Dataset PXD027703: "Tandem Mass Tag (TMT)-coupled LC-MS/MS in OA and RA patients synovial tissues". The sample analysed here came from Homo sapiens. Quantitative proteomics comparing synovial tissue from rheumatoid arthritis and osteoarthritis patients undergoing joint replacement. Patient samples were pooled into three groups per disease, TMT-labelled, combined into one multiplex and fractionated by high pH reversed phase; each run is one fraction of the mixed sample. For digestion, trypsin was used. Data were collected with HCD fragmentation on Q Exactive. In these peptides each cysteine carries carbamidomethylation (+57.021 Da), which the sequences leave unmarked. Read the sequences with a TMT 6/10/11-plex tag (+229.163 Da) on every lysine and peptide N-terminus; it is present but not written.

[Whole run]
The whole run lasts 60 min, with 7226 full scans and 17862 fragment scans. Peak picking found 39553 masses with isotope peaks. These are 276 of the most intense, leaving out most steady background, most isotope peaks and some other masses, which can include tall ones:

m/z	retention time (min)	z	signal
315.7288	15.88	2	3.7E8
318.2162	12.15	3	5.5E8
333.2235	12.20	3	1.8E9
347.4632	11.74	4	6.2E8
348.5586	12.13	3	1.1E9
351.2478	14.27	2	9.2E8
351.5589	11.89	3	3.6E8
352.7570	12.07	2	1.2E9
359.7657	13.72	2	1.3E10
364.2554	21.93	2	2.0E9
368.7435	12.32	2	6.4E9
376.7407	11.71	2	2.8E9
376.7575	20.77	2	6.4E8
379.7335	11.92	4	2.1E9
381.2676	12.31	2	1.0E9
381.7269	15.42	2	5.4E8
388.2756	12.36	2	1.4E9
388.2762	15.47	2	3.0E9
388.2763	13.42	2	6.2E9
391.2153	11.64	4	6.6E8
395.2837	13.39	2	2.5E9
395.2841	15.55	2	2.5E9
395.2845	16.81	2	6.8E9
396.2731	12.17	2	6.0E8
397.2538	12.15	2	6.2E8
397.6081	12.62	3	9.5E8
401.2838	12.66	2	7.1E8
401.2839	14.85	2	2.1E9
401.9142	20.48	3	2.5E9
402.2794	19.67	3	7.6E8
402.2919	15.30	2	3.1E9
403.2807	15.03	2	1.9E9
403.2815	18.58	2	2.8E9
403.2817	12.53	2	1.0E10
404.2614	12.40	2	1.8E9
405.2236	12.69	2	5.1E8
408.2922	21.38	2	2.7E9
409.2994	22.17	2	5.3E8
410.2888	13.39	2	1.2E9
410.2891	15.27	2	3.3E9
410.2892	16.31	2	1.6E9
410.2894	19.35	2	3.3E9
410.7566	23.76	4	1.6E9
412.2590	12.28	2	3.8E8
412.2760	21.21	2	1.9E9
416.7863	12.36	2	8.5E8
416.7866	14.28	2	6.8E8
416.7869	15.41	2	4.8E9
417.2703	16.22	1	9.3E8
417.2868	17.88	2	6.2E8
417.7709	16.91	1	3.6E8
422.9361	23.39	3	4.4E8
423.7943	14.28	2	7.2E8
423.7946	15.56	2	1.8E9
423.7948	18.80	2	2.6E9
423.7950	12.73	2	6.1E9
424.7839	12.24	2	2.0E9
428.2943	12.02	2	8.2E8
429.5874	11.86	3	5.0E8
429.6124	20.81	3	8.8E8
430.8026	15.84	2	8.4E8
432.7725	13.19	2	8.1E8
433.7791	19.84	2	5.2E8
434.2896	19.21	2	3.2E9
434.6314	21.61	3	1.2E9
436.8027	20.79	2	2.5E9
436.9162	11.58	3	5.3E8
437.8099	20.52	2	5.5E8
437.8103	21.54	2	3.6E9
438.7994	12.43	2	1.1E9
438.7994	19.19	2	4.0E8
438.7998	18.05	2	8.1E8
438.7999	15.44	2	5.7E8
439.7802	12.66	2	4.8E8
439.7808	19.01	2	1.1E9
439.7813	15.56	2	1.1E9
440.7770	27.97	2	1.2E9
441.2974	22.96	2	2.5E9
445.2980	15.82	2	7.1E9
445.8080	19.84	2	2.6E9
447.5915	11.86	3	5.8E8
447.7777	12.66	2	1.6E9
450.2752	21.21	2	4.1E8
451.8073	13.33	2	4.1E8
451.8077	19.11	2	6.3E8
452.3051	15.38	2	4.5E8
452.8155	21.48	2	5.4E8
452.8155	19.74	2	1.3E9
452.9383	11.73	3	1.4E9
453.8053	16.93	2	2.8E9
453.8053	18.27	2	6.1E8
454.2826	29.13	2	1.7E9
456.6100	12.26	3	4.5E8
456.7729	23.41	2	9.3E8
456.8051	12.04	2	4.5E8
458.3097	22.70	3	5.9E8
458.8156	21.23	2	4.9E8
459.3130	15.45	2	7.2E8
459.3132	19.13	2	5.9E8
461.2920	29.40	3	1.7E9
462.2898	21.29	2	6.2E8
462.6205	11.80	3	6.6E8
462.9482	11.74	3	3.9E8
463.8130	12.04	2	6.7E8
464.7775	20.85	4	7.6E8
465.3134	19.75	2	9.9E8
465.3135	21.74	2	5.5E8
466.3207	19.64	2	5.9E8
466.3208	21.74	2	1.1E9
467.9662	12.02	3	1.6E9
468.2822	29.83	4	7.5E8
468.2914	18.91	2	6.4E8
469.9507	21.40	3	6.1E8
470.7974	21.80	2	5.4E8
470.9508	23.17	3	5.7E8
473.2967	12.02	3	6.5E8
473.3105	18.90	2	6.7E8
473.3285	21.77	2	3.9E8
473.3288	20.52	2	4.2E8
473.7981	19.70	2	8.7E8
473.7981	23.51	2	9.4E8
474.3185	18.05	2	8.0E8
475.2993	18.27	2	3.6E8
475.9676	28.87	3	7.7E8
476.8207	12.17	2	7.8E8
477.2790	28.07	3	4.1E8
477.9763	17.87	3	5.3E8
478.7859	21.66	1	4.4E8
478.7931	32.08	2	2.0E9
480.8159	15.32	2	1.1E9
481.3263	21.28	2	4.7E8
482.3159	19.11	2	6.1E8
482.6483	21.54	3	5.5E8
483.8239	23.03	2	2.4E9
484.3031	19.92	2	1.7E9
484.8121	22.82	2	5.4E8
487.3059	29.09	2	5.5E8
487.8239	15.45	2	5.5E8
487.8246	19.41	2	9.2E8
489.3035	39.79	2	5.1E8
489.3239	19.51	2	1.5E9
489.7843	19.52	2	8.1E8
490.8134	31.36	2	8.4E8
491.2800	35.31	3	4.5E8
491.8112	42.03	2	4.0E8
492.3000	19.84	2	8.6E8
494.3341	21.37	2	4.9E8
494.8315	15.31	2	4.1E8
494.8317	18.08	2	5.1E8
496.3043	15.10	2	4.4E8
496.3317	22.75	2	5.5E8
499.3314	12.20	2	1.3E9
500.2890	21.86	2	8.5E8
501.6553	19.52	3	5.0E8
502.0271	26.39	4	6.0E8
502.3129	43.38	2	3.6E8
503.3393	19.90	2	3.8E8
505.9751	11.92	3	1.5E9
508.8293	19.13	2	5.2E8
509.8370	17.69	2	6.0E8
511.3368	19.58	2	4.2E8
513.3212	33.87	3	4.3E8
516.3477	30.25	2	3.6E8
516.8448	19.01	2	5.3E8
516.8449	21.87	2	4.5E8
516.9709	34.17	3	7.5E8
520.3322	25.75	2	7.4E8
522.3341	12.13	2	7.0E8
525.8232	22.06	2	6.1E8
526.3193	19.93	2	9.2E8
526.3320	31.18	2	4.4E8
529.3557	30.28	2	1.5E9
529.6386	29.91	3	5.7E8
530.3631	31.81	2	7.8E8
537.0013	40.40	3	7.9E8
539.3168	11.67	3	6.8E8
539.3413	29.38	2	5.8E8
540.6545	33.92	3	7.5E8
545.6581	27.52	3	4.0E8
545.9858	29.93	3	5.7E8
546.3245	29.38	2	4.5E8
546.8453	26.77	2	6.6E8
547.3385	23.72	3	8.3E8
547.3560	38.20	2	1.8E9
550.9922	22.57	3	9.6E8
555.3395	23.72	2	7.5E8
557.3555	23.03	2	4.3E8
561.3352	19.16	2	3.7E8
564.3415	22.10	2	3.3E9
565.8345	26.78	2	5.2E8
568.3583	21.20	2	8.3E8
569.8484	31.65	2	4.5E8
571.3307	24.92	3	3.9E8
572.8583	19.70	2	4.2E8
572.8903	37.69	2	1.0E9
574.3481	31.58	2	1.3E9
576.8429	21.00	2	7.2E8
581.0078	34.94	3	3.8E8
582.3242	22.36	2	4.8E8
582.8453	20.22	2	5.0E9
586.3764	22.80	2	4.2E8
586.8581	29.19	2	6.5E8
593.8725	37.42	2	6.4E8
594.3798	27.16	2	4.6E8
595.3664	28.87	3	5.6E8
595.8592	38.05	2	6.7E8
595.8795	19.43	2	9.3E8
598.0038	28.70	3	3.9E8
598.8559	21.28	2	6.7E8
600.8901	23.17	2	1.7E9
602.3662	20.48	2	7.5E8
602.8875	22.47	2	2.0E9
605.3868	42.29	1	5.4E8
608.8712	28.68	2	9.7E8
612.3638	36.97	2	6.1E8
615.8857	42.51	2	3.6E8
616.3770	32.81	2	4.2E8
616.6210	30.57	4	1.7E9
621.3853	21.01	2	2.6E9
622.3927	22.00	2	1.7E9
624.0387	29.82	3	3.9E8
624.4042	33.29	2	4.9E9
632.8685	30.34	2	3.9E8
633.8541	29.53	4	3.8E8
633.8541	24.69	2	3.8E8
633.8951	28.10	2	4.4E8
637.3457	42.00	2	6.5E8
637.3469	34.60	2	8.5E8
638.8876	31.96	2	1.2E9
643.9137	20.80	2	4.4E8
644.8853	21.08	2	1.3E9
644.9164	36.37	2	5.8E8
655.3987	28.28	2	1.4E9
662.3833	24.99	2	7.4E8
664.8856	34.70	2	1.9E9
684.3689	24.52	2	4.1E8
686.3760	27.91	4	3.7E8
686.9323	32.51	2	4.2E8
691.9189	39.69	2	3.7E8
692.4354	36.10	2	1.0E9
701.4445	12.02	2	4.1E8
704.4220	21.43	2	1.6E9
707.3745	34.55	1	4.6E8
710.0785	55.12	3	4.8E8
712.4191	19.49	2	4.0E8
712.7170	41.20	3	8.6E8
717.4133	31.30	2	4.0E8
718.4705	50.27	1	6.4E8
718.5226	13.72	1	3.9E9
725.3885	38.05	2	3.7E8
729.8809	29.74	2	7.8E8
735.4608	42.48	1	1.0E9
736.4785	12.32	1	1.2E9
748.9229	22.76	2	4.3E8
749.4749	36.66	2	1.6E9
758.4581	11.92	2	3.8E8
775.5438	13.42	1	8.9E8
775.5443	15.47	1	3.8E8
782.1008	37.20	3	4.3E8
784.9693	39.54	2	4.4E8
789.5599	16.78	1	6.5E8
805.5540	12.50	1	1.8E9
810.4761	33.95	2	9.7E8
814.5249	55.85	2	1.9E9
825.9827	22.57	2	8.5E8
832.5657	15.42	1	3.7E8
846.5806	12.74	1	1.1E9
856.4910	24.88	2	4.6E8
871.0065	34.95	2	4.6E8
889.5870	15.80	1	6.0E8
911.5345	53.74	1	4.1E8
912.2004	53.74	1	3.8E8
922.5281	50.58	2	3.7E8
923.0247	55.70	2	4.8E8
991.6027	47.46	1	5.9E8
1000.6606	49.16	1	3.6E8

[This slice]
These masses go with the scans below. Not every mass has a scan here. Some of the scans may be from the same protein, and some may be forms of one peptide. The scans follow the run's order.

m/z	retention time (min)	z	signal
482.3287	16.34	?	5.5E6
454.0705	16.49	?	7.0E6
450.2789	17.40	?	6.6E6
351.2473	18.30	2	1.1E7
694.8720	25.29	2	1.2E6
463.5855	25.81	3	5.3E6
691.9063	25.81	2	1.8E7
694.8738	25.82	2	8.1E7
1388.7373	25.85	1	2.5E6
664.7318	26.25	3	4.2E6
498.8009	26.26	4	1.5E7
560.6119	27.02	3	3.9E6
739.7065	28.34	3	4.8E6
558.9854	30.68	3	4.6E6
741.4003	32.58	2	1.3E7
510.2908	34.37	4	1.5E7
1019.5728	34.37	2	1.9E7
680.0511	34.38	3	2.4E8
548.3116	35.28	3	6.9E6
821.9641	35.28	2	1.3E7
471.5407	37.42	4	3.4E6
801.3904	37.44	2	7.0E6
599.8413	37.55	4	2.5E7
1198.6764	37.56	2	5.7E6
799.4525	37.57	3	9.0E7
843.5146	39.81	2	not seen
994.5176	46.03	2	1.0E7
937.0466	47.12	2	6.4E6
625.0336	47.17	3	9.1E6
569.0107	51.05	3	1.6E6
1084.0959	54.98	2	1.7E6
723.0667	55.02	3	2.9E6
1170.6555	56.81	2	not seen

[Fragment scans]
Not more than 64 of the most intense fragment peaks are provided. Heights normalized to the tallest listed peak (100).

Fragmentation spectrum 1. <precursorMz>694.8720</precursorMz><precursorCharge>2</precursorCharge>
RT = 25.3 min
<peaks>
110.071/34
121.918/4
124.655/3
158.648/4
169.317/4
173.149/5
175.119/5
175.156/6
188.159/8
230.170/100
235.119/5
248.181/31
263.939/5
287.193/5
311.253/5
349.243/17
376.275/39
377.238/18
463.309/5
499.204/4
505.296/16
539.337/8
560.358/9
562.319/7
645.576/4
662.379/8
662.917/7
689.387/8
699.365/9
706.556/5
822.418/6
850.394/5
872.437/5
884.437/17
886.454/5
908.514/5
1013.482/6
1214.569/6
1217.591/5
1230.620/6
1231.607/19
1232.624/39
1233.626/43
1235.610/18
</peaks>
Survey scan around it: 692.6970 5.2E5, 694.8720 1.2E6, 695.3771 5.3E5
Top hit: FQGQCYK
Confidence: 0.99
Other candidates: nothing close
From: Versican core protein (VCAN, P13611)
Annotation:
- y1, 376.28
- y2, 539.34
- y3, 699.37
- b1, 377.24
- b2, 505.30
- b3, 562.32
- a1, 349.24
- tag ion, 230.17

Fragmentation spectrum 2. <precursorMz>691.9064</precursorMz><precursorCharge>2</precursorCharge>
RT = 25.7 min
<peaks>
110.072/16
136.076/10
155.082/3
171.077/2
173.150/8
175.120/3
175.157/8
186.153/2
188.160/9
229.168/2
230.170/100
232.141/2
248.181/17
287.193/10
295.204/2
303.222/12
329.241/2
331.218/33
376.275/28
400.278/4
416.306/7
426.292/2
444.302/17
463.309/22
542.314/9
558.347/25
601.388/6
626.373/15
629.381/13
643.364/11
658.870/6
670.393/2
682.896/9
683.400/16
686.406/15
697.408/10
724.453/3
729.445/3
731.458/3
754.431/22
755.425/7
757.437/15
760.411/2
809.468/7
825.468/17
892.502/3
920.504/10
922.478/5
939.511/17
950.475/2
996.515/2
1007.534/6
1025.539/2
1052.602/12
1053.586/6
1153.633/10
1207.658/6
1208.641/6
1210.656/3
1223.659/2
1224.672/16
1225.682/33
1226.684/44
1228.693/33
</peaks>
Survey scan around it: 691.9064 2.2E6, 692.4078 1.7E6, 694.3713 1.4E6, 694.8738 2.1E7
Top hit: TLNAGAYSK
Confidence: 0.99
Other candidates: nothing close
From: Palmitoyl-protein thioesterase 1 (PPT1, P50897)
Annotation:
- y1, 376.28
- y2, 463.31
- y3, 626.37
- y4, 697.41
- y5, 754.43
- y6, 825.47
- y7, 939.51
- y8, 1052.60
- b1, 331.22
- b2, 444.30
- b3, 558.35
- b4, 629.38
- b5, 686.41
- b6, 757.44
- b7, 920.50
- b8, 1007.53
- y7-17, 922.48
- b2-18, 426.29
- a1, 303.22
- a2, 416.31
- a4, 601.39
- a6, 729.45
- p-18(2+), 682.90
- p-17(2+), 683.40
- imm(Y), 136.08
- tag ion, 230.17

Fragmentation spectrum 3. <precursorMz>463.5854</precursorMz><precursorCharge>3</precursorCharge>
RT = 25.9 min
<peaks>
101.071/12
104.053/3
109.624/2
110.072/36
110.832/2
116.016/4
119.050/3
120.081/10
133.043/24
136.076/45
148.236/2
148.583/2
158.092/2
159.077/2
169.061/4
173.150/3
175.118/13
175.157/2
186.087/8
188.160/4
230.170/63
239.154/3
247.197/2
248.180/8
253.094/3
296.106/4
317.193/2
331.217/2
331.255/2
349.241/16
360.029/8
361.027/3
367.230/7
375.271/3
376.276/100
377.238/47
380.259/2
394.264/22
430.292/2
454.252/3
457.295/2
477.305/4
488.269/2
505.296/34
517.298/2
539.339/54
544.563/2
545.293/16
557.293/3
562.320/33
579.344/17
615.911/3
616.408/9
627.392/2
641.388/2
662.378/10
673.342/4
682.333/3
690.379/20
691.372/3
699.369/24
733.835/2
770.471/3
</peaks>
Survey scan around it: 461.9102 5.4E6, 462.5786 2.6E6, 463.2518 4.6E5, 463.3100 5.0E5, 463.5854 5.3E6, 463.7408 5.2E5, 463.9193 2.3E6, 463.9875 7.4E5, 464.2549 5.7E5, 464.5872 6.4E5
The same neutral mass as scan 1, at another charge. Shared peaks include scan 1's b1, b2, b3, y1, y2 and y3.
Top hit: FQGQCYK
Confidence: 0.98
Other candidates: nothing close
From: Versican core protein (VCAN, P13611)
Annotation:
- y1, 376.28
- y2, 539.34
- y3, 699.37
- b1, 377.24
- b2, 505.30
- b3, 562.32
- b4, 690.38
- b2-17, 488.27
- b3-17, 545.29
- a1, 349.24
- a2, 477.31
- a4, 662.38
- int QG-28, 158.09
- int QG, 186.09
- imm(Q), 101.07
- imm(F), 120.08
- imm(C(cam)), 133.04
- imm(Y), 136.08
- tag ion, 230.17

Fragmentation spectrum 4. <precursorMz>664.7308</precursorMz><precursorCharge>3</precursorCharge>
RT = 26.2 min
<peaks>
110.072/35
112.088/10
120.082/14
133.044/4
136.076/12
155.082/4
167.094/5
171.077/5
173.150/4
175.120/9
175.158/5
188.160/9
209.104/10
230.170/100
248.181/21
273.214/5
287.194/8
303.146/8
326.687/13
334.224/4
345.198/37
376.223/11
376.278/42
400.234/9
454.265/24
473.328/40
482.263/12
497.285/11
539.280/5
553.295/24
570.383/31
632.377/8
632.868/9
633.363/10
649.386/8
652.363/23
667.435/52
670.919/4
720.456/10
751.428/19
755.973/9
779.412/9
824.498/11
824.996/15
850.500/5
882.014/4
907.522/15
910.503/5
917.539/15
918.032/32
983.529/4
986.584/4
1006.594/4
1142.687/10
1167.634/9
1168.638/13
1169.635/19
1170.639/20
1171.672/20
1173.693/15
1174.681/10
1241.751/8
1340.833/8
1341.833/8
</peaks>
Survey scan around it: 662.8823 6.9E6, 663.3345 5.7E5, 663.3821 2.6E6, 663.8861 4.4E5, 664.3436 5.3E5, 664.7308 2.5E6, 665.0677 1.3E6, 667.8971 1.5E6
Top hit: DHAVVVGVYRPPPK
Confidence: 0.99
Other candidates: nothing close
From: rRNA 2'-O-methyltransferase fibrillarin (FBL, P22087)
Annotation:
- y1, 376.28
- y2, 473.33
- y3, 570.38
- y4, 667.44
- y4(2+), 334.22
- y6, 986.58
- y8, 1142.69
- y9, 1241.75
- y10, 1340.83
- y10(2+), 670.92
- y11(2+), 720.46
- y12(2+), 755.97
- y13(2+), 824.50
- b1, 345.20
- b2, 482.26
- b3, 553.30
- b4, 652.36
- b4(2+), 326.69
- b5, 751.43
- b5(2+), 376.22
- b6, 850.50
- b7, 907.52
- b7(2+), 454.27
- b8, 1006.59
- b9, 1169.64
- int HA, 209.10
- imm(H), 110.07
- imm(R-17), 112.09
- imm(Y), 136.08
- tag ion, 230.17
- y13(2+) iso1, 825.00
- b9 iso1, 1170.64
- y10 iso1, 1341.83

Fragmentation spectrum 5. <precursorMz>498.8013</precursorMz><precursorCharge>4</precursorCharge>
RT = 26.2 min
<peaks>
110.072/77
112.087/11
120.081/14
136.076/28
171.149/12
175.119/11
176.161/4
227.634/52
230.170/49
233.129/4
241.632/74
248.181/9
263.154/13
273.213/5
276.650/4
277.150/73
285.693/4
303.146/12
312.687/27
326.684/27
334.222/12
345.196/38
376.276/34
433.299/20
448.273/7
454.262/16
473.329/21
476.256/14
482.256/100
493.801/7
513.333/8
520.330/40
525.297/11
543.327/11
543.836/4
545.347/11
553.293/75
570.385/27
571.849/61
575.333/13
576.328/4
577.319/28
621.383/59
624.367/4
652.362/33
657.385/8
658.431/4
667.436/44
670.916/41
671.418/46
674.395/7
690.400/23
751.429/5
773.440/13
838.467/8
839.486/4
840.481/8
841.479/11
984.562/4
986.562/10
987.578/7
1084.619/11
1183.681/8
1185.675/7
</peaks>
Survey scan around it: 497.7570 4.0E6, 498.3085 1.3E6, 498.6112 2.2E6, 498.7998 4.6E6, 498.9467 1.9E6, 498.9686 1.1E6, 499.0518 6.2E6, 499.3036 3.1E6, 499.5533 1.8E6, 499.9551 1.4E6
Same neutral mass as scan 4, at another charge and at about the same time. Recurring here: that scan's b5, b7(2+), y1, y2, y3, y4, y4(2+) and y10(2+).
Top hit: DHAVVVGVYRPPPK
Confidence: 0.99
Other candidates: nothing close
From: rRNA 2'-O-methyltransferase fibrillarin (FBL, P22087)
Annotation:
- y1, 376.28
- y2, 473.33
- y3, 570.39
- y3(2+), 285.69
- y4, 667.44
- y4(2+), 334.22
- y6(2+), 493.80
- y8(2+), 571.85
- y9(2+), 621.38
- y10(2+), 670.92
- b1, 345.20
- b2, 482.26
- b2(2+), 241.63
- b3, 553.29
- b3(2+), 277.15
- b4, 652.36
- b4(2+), 326.68
- b5, 751.43
- b7(2+), 454.26
- b9-18(2+), 576.33
- a3, 525.30
- a4, 624.37
- imm(H), 110.07
- imm(R-17), 112.09
- imm(Y), 136.08
- tag ion, 230.17
- y10(2+) iso1, 671.42

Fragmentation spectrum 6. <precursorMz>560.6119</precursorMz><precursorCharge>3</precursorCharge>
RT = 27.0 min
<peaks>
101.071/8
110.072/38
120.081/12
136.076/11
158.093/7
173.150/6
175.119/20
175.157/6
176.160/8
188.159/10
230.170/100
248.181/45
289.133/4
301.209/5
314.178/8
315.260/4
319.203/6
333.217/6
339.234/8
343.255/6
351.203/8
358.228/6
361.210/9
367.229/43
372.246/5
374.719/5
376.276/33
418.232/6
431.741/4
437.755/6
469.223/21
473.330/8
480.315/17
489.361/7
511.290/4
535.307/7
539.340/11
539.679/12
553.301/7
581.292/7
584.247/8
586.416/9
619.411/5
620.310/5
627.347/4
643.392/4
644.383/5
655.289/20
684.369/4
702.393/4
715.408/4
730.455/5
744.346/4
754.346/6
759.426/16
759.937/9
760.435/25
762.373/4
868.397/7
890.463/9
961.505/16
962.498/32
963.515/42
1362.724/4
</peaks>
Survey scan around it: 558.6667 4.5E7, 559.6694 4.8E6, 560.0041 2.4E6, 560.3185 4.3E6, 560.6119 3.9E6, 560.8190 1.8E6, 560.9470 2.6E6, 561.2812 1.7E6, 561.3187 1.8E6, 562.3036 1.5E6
Top hit: HIM(+15.99)GQNVADYMR
Confidence: 0.99
Other candidates: nothing close
From: Large ribosomal subunit protein uL18 (RPL5, P46777)
Annotation:
- y1, 175.12
- y3, 469.22
- y4, 584.25
- y5, 655.29
- y7, 868.40
- b1, 367.23
- b2, 480.32
- b3, 627.35
- b3(2+), 314.18
- b4, 684.37
- y1-17, 158.09
- y2-17, 289.13
- b11-18(2+), 744.35
- a1, 339.23
- imm(Q), 101.07
- imm(H), 110.07
- imm(Y), 136.08
- tag ion, 230.17

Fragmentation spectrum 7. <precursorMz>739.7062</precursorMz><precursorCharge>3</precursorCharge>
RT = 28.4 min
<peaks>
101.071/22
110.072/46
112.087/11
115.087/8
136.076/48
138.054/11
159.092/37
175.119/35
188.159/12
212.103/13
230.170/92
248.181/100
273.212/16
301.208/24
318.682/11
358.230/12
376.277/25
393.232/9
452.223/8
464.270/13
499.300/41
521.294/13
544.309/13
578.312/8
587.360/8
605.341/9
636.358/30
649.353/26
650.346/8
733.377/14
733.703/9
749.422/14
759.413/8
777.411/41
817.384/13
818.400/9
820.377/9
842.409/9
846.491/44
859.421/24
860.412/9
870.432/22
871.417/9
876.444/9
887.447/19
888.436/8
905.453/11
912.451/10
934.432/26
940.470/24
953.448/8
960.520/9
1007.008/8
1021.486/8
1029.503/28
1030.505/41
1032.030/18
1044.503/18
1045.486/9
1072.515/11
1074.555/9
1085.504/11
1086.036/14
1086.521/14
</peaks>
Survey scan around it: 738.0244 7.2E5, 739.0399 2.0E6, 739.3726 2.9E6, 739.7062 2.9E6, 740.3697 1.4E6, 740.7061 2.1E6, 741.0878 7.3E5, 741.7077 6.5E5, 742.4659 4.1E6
Top hit: no confident match

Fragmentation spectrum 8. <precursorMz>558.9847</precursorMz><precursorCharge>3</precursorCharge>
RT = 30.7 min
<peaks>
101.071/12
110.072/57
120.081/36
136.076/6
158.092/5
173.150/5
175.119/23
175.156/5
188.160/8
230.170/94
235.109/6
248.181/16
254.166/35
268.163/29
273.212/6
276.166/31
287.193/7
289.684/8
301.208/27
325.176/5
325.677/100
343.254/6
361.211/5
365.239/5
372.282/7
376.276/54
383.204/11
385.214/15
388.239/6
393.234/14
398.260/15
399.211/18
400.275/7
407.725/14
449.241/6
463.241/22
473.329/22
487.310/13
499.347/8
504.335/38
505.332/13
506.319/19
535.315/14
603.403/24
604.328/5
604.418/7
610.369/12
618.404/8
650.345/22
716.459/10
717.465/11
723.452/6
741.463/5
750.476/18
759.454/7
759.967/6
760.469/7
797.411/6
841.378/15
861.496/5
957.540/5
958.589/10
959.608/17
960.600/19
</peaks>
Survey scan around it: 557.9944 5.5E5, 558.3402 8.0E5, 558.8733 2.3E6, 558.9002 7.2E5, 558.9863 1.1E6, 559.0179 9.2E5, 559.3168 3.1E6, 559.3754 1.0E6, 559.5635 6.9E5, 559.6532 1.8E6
Top hit: APHDFQFVQK
Confidence: 0.99
Other candidates: nothing close
From: Dipeptidyl peptidase 9 (DPP9, Q86TI2)
Annotation:
- y1, 376.28
- y2, 504.34
- y3, 603.40
- y4, 750.48
- b1, 301.21
- b2, 398.26
- b3, 535.32
- b3(2+), 268.16
- b4, 650.35
- b4(2+), 325.68
- b5, 797.41
- b5(2+), 399.21
- b6(2+), 463.24
- y2-17, 487.31
- y5-17, 861.50
- a1, 273.21
- imm(Q), 101.07
- imm(H), 110.07
- imm(F), 120.08
- tag ion, 230.17

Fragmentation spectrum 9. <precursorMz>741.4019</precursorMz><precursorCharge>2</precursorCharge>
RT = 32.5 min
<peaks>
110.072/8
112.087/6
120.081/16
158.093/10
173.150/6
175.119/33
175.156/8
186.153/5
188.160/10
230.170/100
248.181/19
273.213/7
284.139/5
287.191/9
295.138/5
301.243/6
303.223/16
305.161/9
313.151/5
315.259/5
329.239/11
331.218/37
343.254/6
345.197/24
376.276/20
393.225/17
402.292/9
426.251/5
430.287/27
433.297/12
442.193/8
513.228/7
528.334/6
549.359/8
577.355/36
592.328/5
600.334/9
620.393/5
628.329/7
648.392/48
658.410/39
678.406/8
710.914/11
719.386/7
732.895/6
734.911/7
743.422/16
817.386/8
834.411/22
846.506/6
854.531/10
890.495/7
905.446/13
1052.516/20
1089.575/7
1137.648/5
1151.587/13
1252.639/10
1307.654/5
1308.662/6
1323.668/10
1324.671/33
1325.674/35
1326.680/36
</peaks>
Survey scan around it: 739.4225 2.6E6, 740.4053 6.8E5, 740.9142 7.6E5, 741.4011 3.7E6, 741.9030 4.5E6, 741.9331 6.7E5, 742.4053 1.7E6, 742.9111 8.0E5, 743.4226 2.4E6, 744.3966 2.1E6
Top hit: TVFAPTNEAFR
Confidence: 0.99
Other candidates: nothing close
From: Transforming growth factor-beta-induced protein ig-h3 (TGFBI, Q15582)
Annotation:
- y1, 175.12
- y3, 393.23
- y7, 834.41
- y8, 905.45
- y9, 1052.52
- y10, 1151.59
- b1, 331.22
- b2, 430.29
- b3, 577.36
- b4, 648.39
- b8, 1089.58
- y1-17, 158.09
- y2-17, 305.16
- y7-17, 817.39
- a1, 303.22
- a2, 402.29
- a3, 549.36
- a4, 620.39
- p-17(2+), 732.90
- int PTN-18, 295.14
- int PTN, 313.15
- int PTNE, 442.19
- int PTNEA, 513.23
- imm(R-17), 112.09
- imm(F), 120.08
- tag ion, 230.17

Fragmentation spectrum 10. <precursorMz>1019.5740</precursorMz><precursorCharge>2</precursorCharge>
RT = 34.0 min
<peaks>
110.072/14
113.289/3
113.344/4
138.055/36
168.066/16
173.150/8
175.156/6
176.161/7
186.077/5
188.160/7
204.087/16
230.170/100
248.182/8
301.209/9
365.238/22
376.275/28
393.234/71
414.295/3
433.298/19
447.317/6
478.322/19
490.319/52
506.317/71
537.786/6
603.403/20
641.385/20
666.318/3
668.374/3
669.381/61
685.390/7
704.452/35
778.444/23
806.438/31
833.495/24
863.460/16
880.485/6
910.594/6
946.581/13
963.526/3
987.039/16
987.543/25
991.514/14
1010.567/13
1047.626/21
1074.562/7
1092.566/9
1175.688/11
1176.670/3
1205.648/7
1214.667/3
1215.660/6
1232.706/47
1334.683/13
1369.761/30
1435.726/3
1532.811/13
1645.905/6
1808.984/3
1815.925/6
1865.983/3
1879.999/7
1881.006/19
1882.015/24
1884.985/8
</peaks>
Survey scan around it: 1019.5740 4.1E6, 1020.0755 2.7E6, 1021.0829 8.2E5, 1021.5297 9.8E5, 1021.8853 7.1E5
Top hit: YLYHGQTLETLGGK
Confidence: 0.99
Other candidates: nothing close
From: Transforming growth factor-beta-induced protein ig-h3 (TGFBI, Q15582)
Annotation:
- y1, 376.28
- y2, 433.30
- y3, 490.32
- y4, 603.40
- y5, 704.45
- y6, 833.50
- y7, 946.58
- y8, 1047.63
- y9, 1175.69
- y10, 1232.71
- y11, 1369.76
- y11(2+), 685.39
- y12, 1532.81
- y13, 1645.91
- b1, 393.23
- b2, 506.32
- b3, 669.38
- b4, 806.44
- b5, 863.46
- b6, 991.51
- b7, 1092.57
- b8, 1205.65
- b9, 1334.68
- b10, 1435.73
- b7-18, 1074.56
- b7-18(2+), 537.79
- a1, 365.24
- a2, 478.32
- a3, 641.39
- a4, 778.44
- a6, 963.53
- p-18(2+), 1010.57
- imm(H), 110.07
- tag ion, 230.17

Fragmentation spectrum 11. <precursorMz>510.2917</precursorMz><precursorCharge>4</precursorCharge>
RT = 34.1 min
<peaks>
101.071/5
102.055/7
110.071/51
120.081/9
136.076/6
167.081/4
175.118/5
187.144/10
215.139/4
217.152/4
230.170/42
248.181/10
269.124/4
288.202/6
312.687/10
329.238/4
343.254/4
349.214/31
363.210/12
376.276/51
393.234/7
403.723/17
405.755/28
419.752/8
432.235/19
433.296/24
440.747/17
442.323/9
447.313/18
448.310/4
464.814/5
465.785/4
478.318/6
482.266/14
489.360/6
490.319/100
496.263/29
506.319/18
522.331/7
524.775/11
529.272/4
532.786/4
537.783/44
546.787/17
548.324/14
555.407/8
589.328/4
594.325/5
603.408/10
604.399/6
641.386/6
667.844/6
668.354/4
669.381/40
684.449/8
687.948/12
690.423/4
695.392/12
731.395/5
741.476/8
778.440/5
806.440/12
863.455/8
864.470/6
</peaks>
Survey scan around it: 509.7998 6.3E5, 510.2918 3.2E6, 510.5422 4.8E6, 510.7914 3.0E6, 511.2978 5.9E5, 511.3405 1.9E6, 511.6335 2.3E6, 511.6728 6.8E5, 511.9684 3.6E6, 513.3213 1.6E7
Same neutral mass as scan 10, in a different charge state and at about the same time. The peaks in common include that scan's b2, b3, b4, b5, y1, y2, y3 and y4.
Top hit: YLYHGQTLETLGGK
Confidence: 0.99
Other candidates: nothing close
From: Transforming growth factor-beta-induced protein ig-h3 (TGFBI, Q15582)
Annotation:
- y1, 376.28
- y2, 433.30
- y2(2+), 217.15
- y3, 490.32
- y4, 603.41
- b1, 393.23
- b2, 506.32
- b3, 669.38
- b4, 806.44
- b4(2+), 403.72
- b5, 863.46
- b5(2+), 432.24
- b6(2+), 496.26
- b7(2+), 546.79
- b9(2+), 667.84
- b7-18(2+), 537.78
- b8-18(2+), 594.33
- a2, 478.32
- a3, 641.39
- a4, 778.44
- int TL-28, 187.14
- int TL, 215.14
- imm(Q), 101.07
- imm(E), 102.06
- imm(H), 110.07
- imm(Y), 136.08
- tag ion, 230.17

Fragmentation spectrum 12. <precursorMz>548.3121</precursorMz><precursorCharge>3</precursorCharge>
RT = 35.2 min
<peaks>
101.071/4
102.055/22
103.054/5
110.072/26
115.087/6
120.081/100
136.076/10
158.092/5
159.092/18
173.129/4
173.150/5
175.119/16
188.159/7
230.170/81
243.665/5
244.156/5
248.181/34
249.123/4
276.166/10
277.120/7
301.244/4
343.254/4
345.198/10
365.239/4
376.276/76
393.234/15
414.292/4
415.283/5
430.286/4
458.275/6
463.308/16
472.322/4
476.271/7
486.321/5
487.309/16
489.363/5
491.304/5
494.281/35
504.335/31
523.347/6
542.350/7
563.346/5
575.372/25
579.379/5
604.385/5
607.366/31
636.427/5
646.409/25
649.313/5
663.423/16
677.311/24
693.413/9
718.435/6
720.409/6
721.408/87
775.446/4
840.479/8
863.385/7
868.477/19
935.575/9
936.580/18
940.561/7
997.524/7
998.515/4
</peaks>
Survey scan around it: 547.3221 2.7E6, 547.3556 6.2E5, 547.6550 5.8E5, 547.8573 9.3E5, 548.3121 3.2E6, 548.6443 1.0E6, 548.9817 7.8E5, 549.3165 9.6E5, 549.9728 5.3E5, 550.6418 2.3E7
Top hit: YTLNFEAAQK
Confidence: 0.99
Other candidates: nothing close
From: Versican core protein (VCAN, P13611)
Annotation:
- y1, 376.28
- y2, 504.34
- y3, 575.37
- y4, 646.41
- y5, 775.45
- b1, 393.23
- b2, 494.28
- b3, 607.37
- b4, 721.41
- b5, 868.48
- b6, 997.52
- y2-18, 486.32
- y2-17, 487.31
- y2-17(2+), 244.16
- b2-18, 476.27
- a1, 365.24
- a4, 693.41
- a5, 840.48
- int FE-28, 249.12
- int FE, 277.12
- imm(Q), 101.07
- imm(E), 102.06
- imm(F), 120.08
- imm(Y), 136.08
- tag ion, 230.17

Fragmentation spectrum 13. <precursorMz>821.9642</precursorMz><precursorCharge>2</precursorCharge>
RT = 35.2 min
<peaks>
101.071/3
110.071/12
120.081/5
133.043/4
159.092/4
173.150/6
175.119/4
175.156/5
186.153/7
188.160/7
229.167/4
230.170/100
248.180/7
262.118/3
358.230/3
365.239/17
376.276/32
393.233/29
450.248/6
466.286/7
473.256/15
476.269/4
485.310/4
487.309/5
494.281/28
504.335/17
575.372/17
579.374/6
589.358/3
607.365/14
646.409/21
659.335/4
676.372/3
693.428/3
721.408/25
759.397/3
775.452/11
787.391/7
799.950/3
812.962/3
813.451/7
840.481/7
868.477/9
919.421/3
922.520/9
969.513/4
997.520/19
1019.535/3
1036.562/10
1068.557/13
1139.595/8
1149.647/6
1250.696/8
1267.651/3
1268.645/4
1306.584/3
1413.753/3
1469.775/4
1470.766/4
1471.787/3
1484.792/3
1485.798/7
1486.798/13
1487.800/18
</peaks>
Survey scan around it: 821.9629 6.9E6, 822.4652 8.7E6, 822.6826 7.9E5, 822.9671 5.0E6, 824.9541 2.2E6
The same neutral mass as scan 12, at another charge and at about the same time. The peaks in common include that scan's b4, b5, b6, y1, y2, y3, y4 and y5.
Top hit: YTLNFEAAQK
Confidence: 0.99
Other candidates: nothing close
From: Versican core protein (VCAN, P13611)
Annotation:
- y1, 376.28
- y2, 504.34
- y3, 575.37
- y4, 646.41
- y5, 775.45
- y6, 922.52
- y7, 1036.56
- y8, 1149.65
- y9, 1250.70
- b1, 393.23
- b2, 494.28
- b3, 607.37
- b4, 721.41
- b5, 868.48
- b6, 997.52
- b7, 1068.56
- b8, 1139.60
- b9, 1267.65
- y2-17, 487.31
- y7-17, 1019.54
- b2-18, 476.27
- b3-18, 589.36
- a1, 365.24
- a2, 466.29
- a3, 579.37
- a5, 840.48
- p-18(2+), 812.96
- p-17(2+), 813.45
- int NF, 262.12
- imm(Q), 101.07
- imm(F), 120.08
- tag ion, 230.17
- b9 iso1, 1268.65

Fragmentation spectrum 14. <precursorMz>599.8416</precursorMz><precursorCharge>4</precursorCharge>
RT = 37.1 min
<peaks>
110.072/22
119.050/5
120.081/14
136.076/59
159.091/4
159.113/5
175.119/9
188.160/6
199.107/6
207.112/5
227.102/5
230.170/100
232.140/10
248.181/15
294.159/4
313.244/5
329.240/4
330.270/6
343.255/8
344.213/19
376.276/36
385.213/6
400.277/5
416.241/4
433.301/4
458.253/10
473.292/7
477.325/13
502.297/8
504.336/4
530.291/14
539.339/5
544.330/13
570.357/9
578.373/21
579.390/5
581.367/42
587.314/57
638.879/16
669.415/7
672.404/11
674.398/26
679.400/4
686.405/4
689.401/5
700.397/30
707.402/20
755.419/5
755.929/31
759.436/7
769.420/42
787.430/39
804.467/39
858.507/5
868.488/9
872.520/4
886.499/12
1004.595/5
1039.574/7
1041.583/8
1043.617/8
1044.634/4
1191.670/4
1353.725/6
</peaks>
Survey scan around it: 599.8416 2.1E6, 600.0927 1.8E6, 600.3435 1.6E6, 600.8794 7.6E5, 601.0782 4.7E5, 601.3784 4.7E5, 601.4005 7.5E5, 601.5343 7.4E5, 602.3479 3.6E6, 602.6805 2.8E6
Top hit: NWGLSVYADKPETTK
Confidence: 0.99
Other candidates: nothing close
From: Alpha-1-acid glycoprotein 1 (ORM1, P02763)
Annotation:
- y1, 376.28
- y2, 477.33
- y3, 578.37
- y5, 804.47
- y6(2+), 581.37
- y7(2+), 638.88
- y8(2+), 674.40
- y9(2+), 755.93
- b1, 344.21
- b2, 530.29
- b3, 587.31
- b4, 700.40
- b5, 787.43
- b6, 886.50
- y4-18, 689.40
- b5-18, 769.42
- b6-18, 868.49
- a2, 502.30
- a4, 672.40
- a5, 759.44
- a6, 858.51
- int PE-28, 199.11
- int PE, 227.10
- int DK, 473.29
- int ADK, 544.33
- imm(Y), 136.08
- imm(W), 159.09
- tag ion, 230.17

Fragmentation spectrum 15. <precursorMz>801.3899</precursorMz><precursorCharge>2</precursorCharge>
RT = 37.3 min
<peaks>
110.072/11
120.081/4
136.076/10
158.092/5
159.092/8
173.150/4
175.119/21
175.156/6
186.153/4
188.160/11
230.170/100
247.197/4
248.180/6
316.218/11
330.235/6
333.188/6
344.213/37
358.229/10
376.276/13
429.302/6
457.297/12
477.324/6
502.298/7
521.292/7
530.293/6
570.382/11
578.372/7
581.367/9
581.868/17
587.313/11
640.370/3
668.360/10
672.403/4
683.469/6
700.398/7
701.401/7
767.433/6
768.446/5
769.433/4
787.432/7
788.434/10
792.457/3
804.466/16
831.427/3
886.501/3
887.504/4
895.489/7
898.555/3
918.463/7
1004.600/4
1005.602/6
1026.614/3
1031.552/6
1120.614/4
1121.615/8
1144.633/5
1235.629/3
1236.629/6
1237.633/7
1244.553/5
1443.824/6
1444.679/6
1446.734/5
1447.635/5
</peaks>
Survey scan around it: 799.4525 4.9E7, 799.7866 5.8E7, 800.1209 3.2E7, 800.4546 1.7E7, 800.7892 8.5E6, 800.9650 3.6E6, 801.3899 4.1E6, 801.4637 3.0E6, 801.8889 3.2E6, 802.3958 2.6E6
Top hit: QYFVQWCADR
Confidence: 0.99
Other candidates: nothing close
From: Deoxynucleoside triphosphate triphosphohydrolase SAMHD1 (SAMHD1, Q9Y3Z3)
Annotation:
- y1, 175.12
- y9, 1244.55
- b1, 358.23
- b2, 521.29
- b3, 668.36
- b4, 767.43
- b5, 895.49
- y1-17, 158.09
- a1, 330.24
- a3, 640.37
- imm(F), 120.08
- imm(Y), 136.08
- imm(W), 159.09
- tag ion, 230.17
Likely also present: NLLLSGAQLEASR [z=2] - y3 333.19, b2 457.30, b3 570.38, b4 683.47, y8 831.43, b7 898.56, y9 918.46, b8 1026.61, y10 1031.55, y11 1144.63

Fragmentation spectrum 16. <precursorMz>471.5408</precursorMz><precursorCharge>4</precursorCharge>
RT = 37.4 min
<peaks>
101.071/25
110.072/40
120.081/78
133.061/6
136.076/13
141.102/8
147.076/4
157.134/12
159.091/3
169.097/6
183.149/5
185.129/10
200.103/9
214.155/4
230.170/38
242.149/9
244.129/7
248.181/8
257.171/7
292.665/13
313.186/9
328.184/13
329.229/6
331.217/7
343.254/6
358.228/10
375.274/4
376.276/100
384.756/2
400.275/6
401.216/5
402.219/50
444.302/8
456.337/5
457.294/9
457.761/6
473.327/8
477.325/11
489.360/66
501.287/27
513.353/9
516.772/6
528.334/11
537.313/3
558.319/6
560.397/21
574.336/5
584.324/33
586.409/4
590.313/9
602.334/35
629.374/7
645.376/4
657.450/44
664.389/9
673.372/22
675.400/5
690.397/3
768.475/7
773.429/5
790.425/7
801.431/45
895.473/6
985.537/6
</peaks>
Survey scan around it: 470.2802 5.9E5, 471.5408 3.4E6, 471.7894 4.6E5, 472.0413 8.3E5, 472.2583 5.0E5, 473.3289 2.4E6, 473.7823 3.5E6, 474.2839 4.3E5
Top hit: GDVTAQIALQPALK
Confidence: 0.99
Other candidates: nothing close
From: Superoxide dismutase [Mn], mitochondrial (SOD2, P04179)
Annotation:
- y1, 376.28
- y2, 489.36
- y3, 560.40
- y4, 657.45
- y4(2+), 329.23
- b2, 402.22
- b3, 501.29
- b4, 602.33
- b5, 673.37
- b6, 801.43
- y5-17, 768.48
- b4-18, 584.32
- a4, 574.34
- a5, 645.38
- int PA-28, 141.10
- int IA-28, 157.13
- int PA, 169.10
- int IA, 185.13
- int AQ, 200.10
- int QI-28, 214.16
- int QI, 242.15
- int AQI, 313.19
- imm(Q), 101.07
- tag ion, 230.17

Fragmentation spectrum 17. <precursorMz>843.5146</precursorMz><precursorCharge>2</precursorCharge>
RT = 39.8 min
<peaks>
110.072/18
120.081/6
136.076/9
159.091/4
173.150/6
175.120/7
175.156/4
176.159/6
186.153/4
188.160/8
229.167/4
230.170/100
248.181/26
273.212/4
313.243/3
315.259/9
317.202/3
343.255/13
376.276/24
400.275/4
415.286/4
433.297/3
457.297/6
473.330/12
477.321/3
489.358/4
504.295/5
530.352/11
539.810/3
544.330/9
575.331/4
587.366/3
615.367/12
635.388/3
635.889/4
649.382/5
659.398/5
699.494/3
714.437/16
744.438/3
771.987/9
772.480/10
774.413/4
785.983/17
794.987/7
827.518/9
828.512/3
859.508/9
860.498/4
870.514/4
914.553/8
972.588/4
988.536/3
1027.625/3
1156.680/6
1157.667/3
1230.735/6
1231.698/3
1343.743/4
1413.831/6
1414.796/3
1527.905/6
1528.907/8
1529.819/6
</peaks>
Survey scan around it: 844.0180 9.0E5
Top hit: LGGSAVISLEGKP
Confidence: 0.99
Other candidates: nothing close
From: Cofilin-1 (CFL1, P23528)
Annotation:
- y2, 473.33
- y3, 530.35
- y4, 659.40
- y5, 772.48
- y6, 859.51
- y7, 972.59
- b1, 343.26
- b2, 400.28
- b3, 457.30
- b4, 544.33
- b5, 615.37
- b6, 714.44
- b7, 827.52
- b8, 914.55
- b9, 1027.63
- b10, 1156.68
- b12(2+), 785.98
- a1, 315.26
- tag ion, 230.17

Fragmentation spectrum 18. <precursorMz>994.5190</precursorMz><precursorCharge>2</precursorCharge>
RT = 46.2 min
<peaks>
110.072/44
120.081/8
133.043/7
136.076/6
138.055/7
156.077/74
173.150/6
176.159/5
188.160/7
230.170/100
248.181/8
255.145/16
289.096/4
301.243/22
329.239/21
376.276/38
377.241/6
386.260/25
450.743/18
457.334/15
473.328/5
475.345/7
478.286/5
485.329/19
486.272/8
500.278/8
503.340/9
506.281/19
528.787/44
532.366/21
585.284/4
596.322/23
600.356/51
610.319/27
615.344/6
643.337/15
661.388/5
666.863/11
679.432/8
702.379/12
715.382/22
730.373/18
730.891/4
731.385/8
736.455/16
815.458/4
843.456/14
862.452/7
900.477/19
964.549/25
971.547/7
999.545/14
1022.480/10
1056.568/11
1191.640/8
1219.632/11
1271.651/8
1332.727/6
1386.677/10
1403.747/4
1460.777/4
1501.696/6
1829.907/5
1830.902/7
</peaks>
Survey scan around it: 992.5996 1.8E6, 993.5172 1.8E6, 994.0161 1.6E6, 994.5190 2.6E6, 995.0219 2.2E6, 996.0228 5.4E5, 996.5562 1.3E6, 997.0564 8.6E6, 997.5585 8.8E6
Top hit: FEHSLGVGYLAGCLVH
Confidence: 0.99
Other candidates: nothing close
From: Deoxynucleoside triphosphate triphosphohydrolase SAMHD1 (SAMHD1, Q9Y3Z3)
Annotation:
- y1, 156.08
- y2, 255.15
- y5, 585.28
- b1, 377.24
- b2, 506.28
- b3, 643.34
- b4, 730.37
- b5, 843.46
- b6, 900.48
- b7, 999.55
- b8, 1056.57
- b8(2+), 528.79
- b9, 1219.63
- b9(2+), 610.32
- b10, 1332.73
- b10(2+), 666.86
- b11, 1403.75
- b11(2+), 702.38
- b12, 1460.78
- b12(2+), 730.89
- a2, 478.29
- a3, 615.34
- a5, 815.46
- a7, 971.55
- a9, 1191.64
- int AGC, 289.10
- imm(H), 110.07
- imm(F), 120.08
- imm(C(cam)), 133.04
- imm(Y), 136.08
- tag ion, 230.17

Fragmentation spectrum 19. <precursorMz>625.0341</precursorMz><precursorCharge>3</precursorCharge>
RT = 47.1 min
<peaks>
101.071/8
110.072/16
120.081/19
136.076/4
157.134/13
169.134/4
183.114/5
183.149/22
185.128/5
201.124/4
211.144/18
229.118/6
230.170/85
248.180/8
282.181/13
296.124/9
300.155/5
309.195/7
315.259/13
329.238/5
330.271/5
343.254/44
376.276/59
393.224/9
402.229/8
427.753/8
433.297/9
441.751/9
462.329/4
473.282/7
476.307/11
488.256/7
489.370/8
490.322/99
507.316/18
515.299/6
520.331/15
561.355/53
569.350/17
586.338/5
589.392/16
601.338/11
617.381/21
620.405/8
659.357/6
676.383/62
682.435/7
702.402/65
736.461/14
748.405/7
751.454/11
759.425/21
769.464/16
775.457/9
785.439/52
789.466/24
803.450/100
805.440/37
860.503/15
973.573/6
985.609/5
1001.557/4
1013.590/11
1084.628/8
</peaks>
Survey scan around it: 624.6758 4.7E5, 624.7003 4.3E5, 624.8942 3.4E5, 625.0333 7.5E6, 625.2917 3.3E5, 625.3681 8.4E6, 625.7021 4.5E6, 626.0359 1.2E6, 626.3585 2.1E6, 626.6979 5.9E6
Top hit: LFPDTPLALDANK
Confidence: 0.99
Other candidates: nothing close
From: Interleukin enhancer-binding factor 3 (ILF3, Q12906)
Annotation:
- y1, 376.28
- y3, 561.36
- y4, 676.38
- y5, 789.47
- y6, 860.50
- b1, 343.25
- b2, 490.32
- b4, 702.40
- b5, 803.45
- b7, 1013.59
- b8, 1084.63
- y4-17, 659.36
- b5-18, 785.44
- a1, 315.26
- a2, 462.33
- a5, 775.46
- int LA-28, 157.13
- int PL-28, 183.15
- int LA, 185.13
- int LD-28, 201.12
- int PL, 211.14
- int LD, 229.12
- int PLA, 282.18
- int ALD, 300.16
- imm(F), 120.08
- tag ion, 230.17

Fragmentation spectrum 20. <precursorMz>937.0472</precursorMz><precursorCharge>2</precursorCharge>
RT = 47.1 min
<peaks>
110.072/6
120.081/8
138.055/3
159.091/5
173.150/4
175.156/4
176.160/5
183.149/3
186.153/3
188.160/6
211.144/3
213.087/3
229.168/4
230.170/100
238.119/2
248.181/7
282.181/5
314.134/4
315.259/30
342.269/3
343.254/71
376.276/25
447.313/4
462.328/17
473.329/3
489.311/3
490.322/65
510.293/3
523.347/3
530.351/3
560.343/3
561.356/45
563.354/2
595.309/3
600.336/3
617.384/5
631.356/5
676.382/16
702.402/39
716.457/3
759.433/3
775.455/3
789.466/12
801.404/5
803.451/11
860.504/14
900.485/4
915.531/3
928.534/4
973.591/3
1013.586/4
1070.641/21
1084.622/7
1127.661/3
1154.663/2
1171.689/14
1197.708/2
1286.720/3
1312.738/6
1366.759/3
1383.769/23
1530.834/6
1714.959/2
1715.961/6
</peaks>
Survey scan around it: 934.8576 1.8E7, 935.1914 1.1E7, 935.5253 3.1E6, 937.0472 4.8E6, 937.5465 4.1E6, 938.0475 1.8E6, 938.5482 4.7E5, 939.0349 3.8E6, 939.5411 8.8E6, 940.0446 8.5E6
Same neutral mass as scan 19, in a different charge state and at about the same time. Recurring here: scan 19's b5, b7, b8, y1, y3, y4, y5 and y6.
Top hit: LFPDTPLALDANK
Confidence: 0.99
Other candidates: nothing close
From: Interleukin enhancer-binding factor 3 (ILF3, Q12906)
Annotation:
- y1, 376.28
- y3, 561.36
- y4, 676.38
- y5, 789.47
- y6, 860.50
- y7, 973.59
- y8, 1070.64
- y9, 1171.69
- y10, 1286.72
- y12, 1530.83
- b1, 343.25
- b2, 490.32
- b4, 702.40
- b5, 803.45
- b7, 1013.59
- b8, 1084.62
- b9, 1197.71
- b10, 1312.74
- b11, 1383.77
- y9-17, 1154.66
- a1, 315.26
- a2, 462.33
- a5, 775.46
- p-17(2+), 928.53
- int PL-28, 183.15
- int PL, 211.14
- int PD, 213.09
- int PLA, 282.18
- int PDT, 314.13
- int PLALD, 510.29
- int PDTPLA, 595.31
- imm(F), 120.08
- tag ion, 230.17

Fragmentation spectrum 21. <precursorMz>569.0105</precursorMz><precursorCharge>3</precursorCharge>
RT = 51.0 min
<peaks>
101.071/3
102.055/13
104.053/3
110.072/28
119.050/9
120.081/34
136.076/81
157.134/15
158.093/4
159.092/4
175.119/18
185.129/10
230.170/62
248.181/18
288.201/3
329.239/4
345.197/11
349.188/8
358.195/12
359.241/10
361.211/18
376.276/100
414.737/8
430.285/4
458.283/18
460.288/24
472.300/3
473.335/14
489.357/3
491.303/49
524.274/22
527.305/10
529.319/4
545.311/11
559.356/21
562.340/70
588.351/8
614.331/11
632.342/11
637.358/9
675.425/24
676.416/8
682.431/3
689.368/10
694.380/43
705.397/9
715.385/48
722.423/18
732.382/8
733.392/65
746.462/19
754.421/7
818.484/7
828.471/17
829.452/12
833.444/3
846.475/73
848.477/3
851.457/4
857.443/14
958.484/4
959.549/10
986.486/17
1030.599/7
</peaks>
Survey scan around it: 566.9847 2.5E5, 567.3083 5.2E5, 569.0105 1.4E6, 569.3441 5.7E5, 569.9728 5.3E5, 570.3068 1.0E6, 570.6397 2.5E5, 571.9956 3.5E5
Top hit: DISSTLIALADK
Confidence: 0.99
Other candidates: nothing close
From: Metastasis-associated protein MTA1 (MTA1, Q13330)
Annotation:
- y1, 376.28
- y2, 491.30
- y3, 562.34
- y4, 675.43
- y5, 746.46
- b1, 345.20
- b2, 458.28
- b3, 545.31
- b4, 632.34
- b5, 733.39
- b6, 846.48
- b8, 1030.60
- b3-18, 527.31
- b4-18, 614.33
- b5-18, 715.39
- b6-18, 828.47
- a2, 430.29
- a5, 705.40
- a6, 818.48
- int IA-28, 157.13
- int IA, 185.13
- tag ion, 230.17
Likely also present: MYLGYEYVTAIR [z=3] - y1 175.12, y2 288.20, y3 359.24, y4 460.29, b2 524.27, y5 559.36, b3 637.36, b4 694.38, y6 722.42, y7 851.46, b5 857.44, b6 986.49

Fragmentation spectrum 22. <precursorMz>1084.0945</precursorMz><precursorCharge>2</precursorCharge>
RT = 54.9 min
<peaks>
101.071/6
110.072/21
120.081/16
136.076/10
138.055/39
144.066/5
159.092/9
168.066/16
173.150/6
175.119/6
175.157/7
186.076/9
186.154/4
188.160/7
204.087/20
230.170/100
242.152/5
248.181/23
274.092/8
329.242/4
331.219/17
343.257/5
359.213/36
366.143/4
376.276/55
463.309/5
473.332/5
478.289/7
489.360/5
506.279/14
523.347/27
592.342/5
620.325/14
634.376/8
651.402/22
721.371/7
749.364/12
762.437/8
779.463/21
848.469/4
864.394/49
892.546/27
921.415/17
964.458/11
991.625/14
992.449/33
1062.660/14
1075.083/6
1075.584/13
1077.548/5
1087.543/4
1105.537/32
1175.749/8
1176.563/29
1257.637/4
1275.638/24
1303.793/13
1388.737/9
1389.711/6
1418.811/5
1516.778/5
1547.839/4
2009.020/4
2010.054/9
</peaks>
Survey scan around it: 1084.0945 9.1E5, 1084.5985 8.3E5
Top hit: EFNEDGALAVLQQFK
Confidence: 0.99
Other candidates: nothing close
From: Heterogeneous nuclear ribonucleoprotein Q (SYNCRIP, O60506)
Annotation:
- y1, 376.28
- y2, 523.35
- y3, 651.40
- y4, 779.46
- y5, 892.55
- y6, 991.63
- y7, 1062.66
- y8, 1175.75
- y10, 1303.79
- y11, 1418.81
- y12, 1547.84
- b1, 359.21
- b2, 506.28
- b3, 620.33
- b4, 749.36
- b5, 864.39
- b6, 921.42
- b7, 992.45
- b8, 1105.54
- b9, 1176.56
- b10, 1275.64
- b11, 1388.74
- b12, 1516.78
- y3-17, 634.38
- y4-17, 762.44
- b8-18, 1087.54
- b10-18, 1257.64
- a1, 331.22
- a2, 478.29
- a4, 721.37
- a7, 964.46
- a8, 1077.55
- p-18(2+), 1075.08
- p-17(2+), 1075.58
- int LQ, 242.15
- imm(Q), 101.07
- imm(F), 120.08
- tag ion, 230.17

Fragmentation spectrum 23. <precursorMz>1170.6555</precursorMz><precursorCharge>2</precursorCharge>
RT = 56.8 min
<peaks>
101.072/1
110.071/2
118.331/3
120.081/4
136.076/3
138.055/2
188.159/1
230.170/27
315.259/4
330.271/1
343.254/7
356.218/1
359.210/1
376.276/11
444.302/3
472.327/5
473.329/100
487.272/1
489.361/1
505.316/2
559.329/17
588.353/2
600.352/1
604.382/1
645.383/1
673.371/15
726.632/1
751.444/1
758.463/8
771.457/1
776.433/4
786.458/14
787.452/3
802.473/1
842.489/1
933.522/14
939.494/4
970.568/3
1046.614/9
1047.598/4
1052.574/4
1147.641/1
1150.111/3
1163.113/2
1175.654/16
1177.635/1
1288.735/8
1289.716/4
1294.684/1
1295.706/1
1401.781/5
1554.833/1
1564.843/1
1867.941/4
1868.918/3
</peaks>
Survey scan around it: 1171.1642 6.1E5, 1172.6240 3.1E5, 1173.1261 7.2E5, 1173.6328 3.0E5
Top hit: LTDNIFLEILYSTDPK
Confidence: 0.99
Other candidates: nothing close
From: Deoxynucleoside triphosphate triphosphohydrolase SAMHD1 (SAMHD1, Q9Y3Z3)
Annotation:
- y1, 376.28
- y2, 473.33
- y3, 588.35
- y5, 776.43
- y6, 939.49
- y7, 1052.57
- y11, 1554.83
- b1, 343.25
- b2, 444.30
- b3, 559.33
- b4, 673.37
- b5, 786.46
- b6, 933.52
- b7, 1046.61
- b8, 1175.65
- b9, 1288.74
- y8-18, 1147.64
- a1, 315.26
- a5, 758.46
- int LEI, 356.22
- imm(F), 120.08
- imm(Y), 136.08
- tag ion, 230.17

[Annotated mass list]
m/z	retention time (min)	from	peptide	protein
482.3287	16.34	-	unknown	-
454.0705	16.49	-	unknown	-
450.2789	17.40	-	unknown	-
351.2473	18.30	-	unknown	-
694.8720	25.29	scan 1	FQGQCYK	VCAN
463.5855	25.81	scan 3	FQGQCYK	VCAN
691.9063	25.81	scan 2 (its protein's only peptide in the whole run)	TLNAGAYSK	PPT1 (rests on one peptide)
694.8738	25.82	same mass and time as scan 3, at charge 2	FQGQCYK	VCAN
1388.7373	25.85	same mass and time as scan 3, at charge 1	FQGQCYK	VCAN
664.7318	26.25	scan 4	DHAVVVGVYRPPPK	FBL
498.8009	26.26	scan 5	DHAVVVGVYRPPPK	FBL
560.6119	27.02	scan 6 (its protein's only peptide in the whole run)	HIM(+15.99)GQNVADYMR	RPL5 (rests on one peptide)
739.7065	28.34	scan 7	unknown	-
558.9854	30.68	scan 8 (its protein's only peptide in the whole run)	APHDFQFVQK	DPP9 (rests on one peptide)
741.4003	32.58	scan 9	TVFAPTNEAFR	TGFBI
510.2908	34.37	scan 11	YLYHGQTLETLGGK	TGFBI
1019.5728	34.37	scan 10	YLYHGQTLETLGGK	TGFBI
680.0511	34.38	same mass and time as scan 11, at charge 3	YLYHGQTLETLGGK	TGFBI
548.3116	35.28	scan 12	YTLNFEAAQK	VCAN
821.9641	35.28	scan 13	YTLNFEAAQK	VCAN
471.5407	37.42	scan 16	GDVTAQIALQPALK	SOD2
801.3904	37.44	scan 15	QYFVQWCADR	SAMHD1
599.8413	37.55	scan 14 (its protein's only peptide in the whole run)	NWGLSVYADKPETTK	ORM1 (rests on one peptide)
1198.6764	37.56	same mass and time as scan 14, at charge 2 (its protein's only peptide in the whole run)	NWGLSVYADKPETTK	ORM1 (rests on one peptide)
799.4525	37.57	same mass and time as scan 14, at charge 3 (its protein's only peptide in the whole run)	NWGLSVYADKPETTK	ORM1 (rests on one peptide)
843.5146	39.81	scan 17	LGGSAVISLEGKP	CFL1
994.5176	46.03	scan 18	FEHSLGVGYLAGCLVH	SAMHD1
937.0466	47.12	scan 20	LFPDTPLALDANK	ILF3
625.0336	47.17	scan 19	LFPDTPLALDANK	ILF3
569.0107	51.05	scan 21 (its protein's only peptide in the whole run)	DISSTLIALADK	MTA1 (rests on one peptide)
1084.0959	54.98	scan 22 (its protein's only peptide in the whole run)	EFNEDGALAVLQQFK	SYNCRIP (rests on one peptide)
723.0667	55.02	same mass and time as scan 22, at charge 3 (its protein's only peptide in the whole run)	EFNEDGALAVLQQFK	SYNCRIP (rests on one peptide)
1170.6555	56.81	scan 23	LTDNIFLEILYSTDPK	SAMHD1

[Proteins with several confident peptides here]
- Scans 1, 3, 12 and 13: 2 peptides of Versican core protein (VCAN, P13611). These scans cover residues 161-170 and 3176-3182 of its 3396 residues.
- Scans 9, 10 and 11: 2 peptides of Transforming growth factor-beta-induced protein ig-h3 (TGFBI, Q15582). These scans cover residues 448-461 and 538-548 of its 683 residues.
- Scans 15, 18 and 23: 3 peptides of Deoxynucleoside triphosphate triphosphohydrolase SAMHD1 (SAMHD1, Q9Y3Z3). These scans cover residues 165-180, 422-437 and 567-576 of its 626 residues.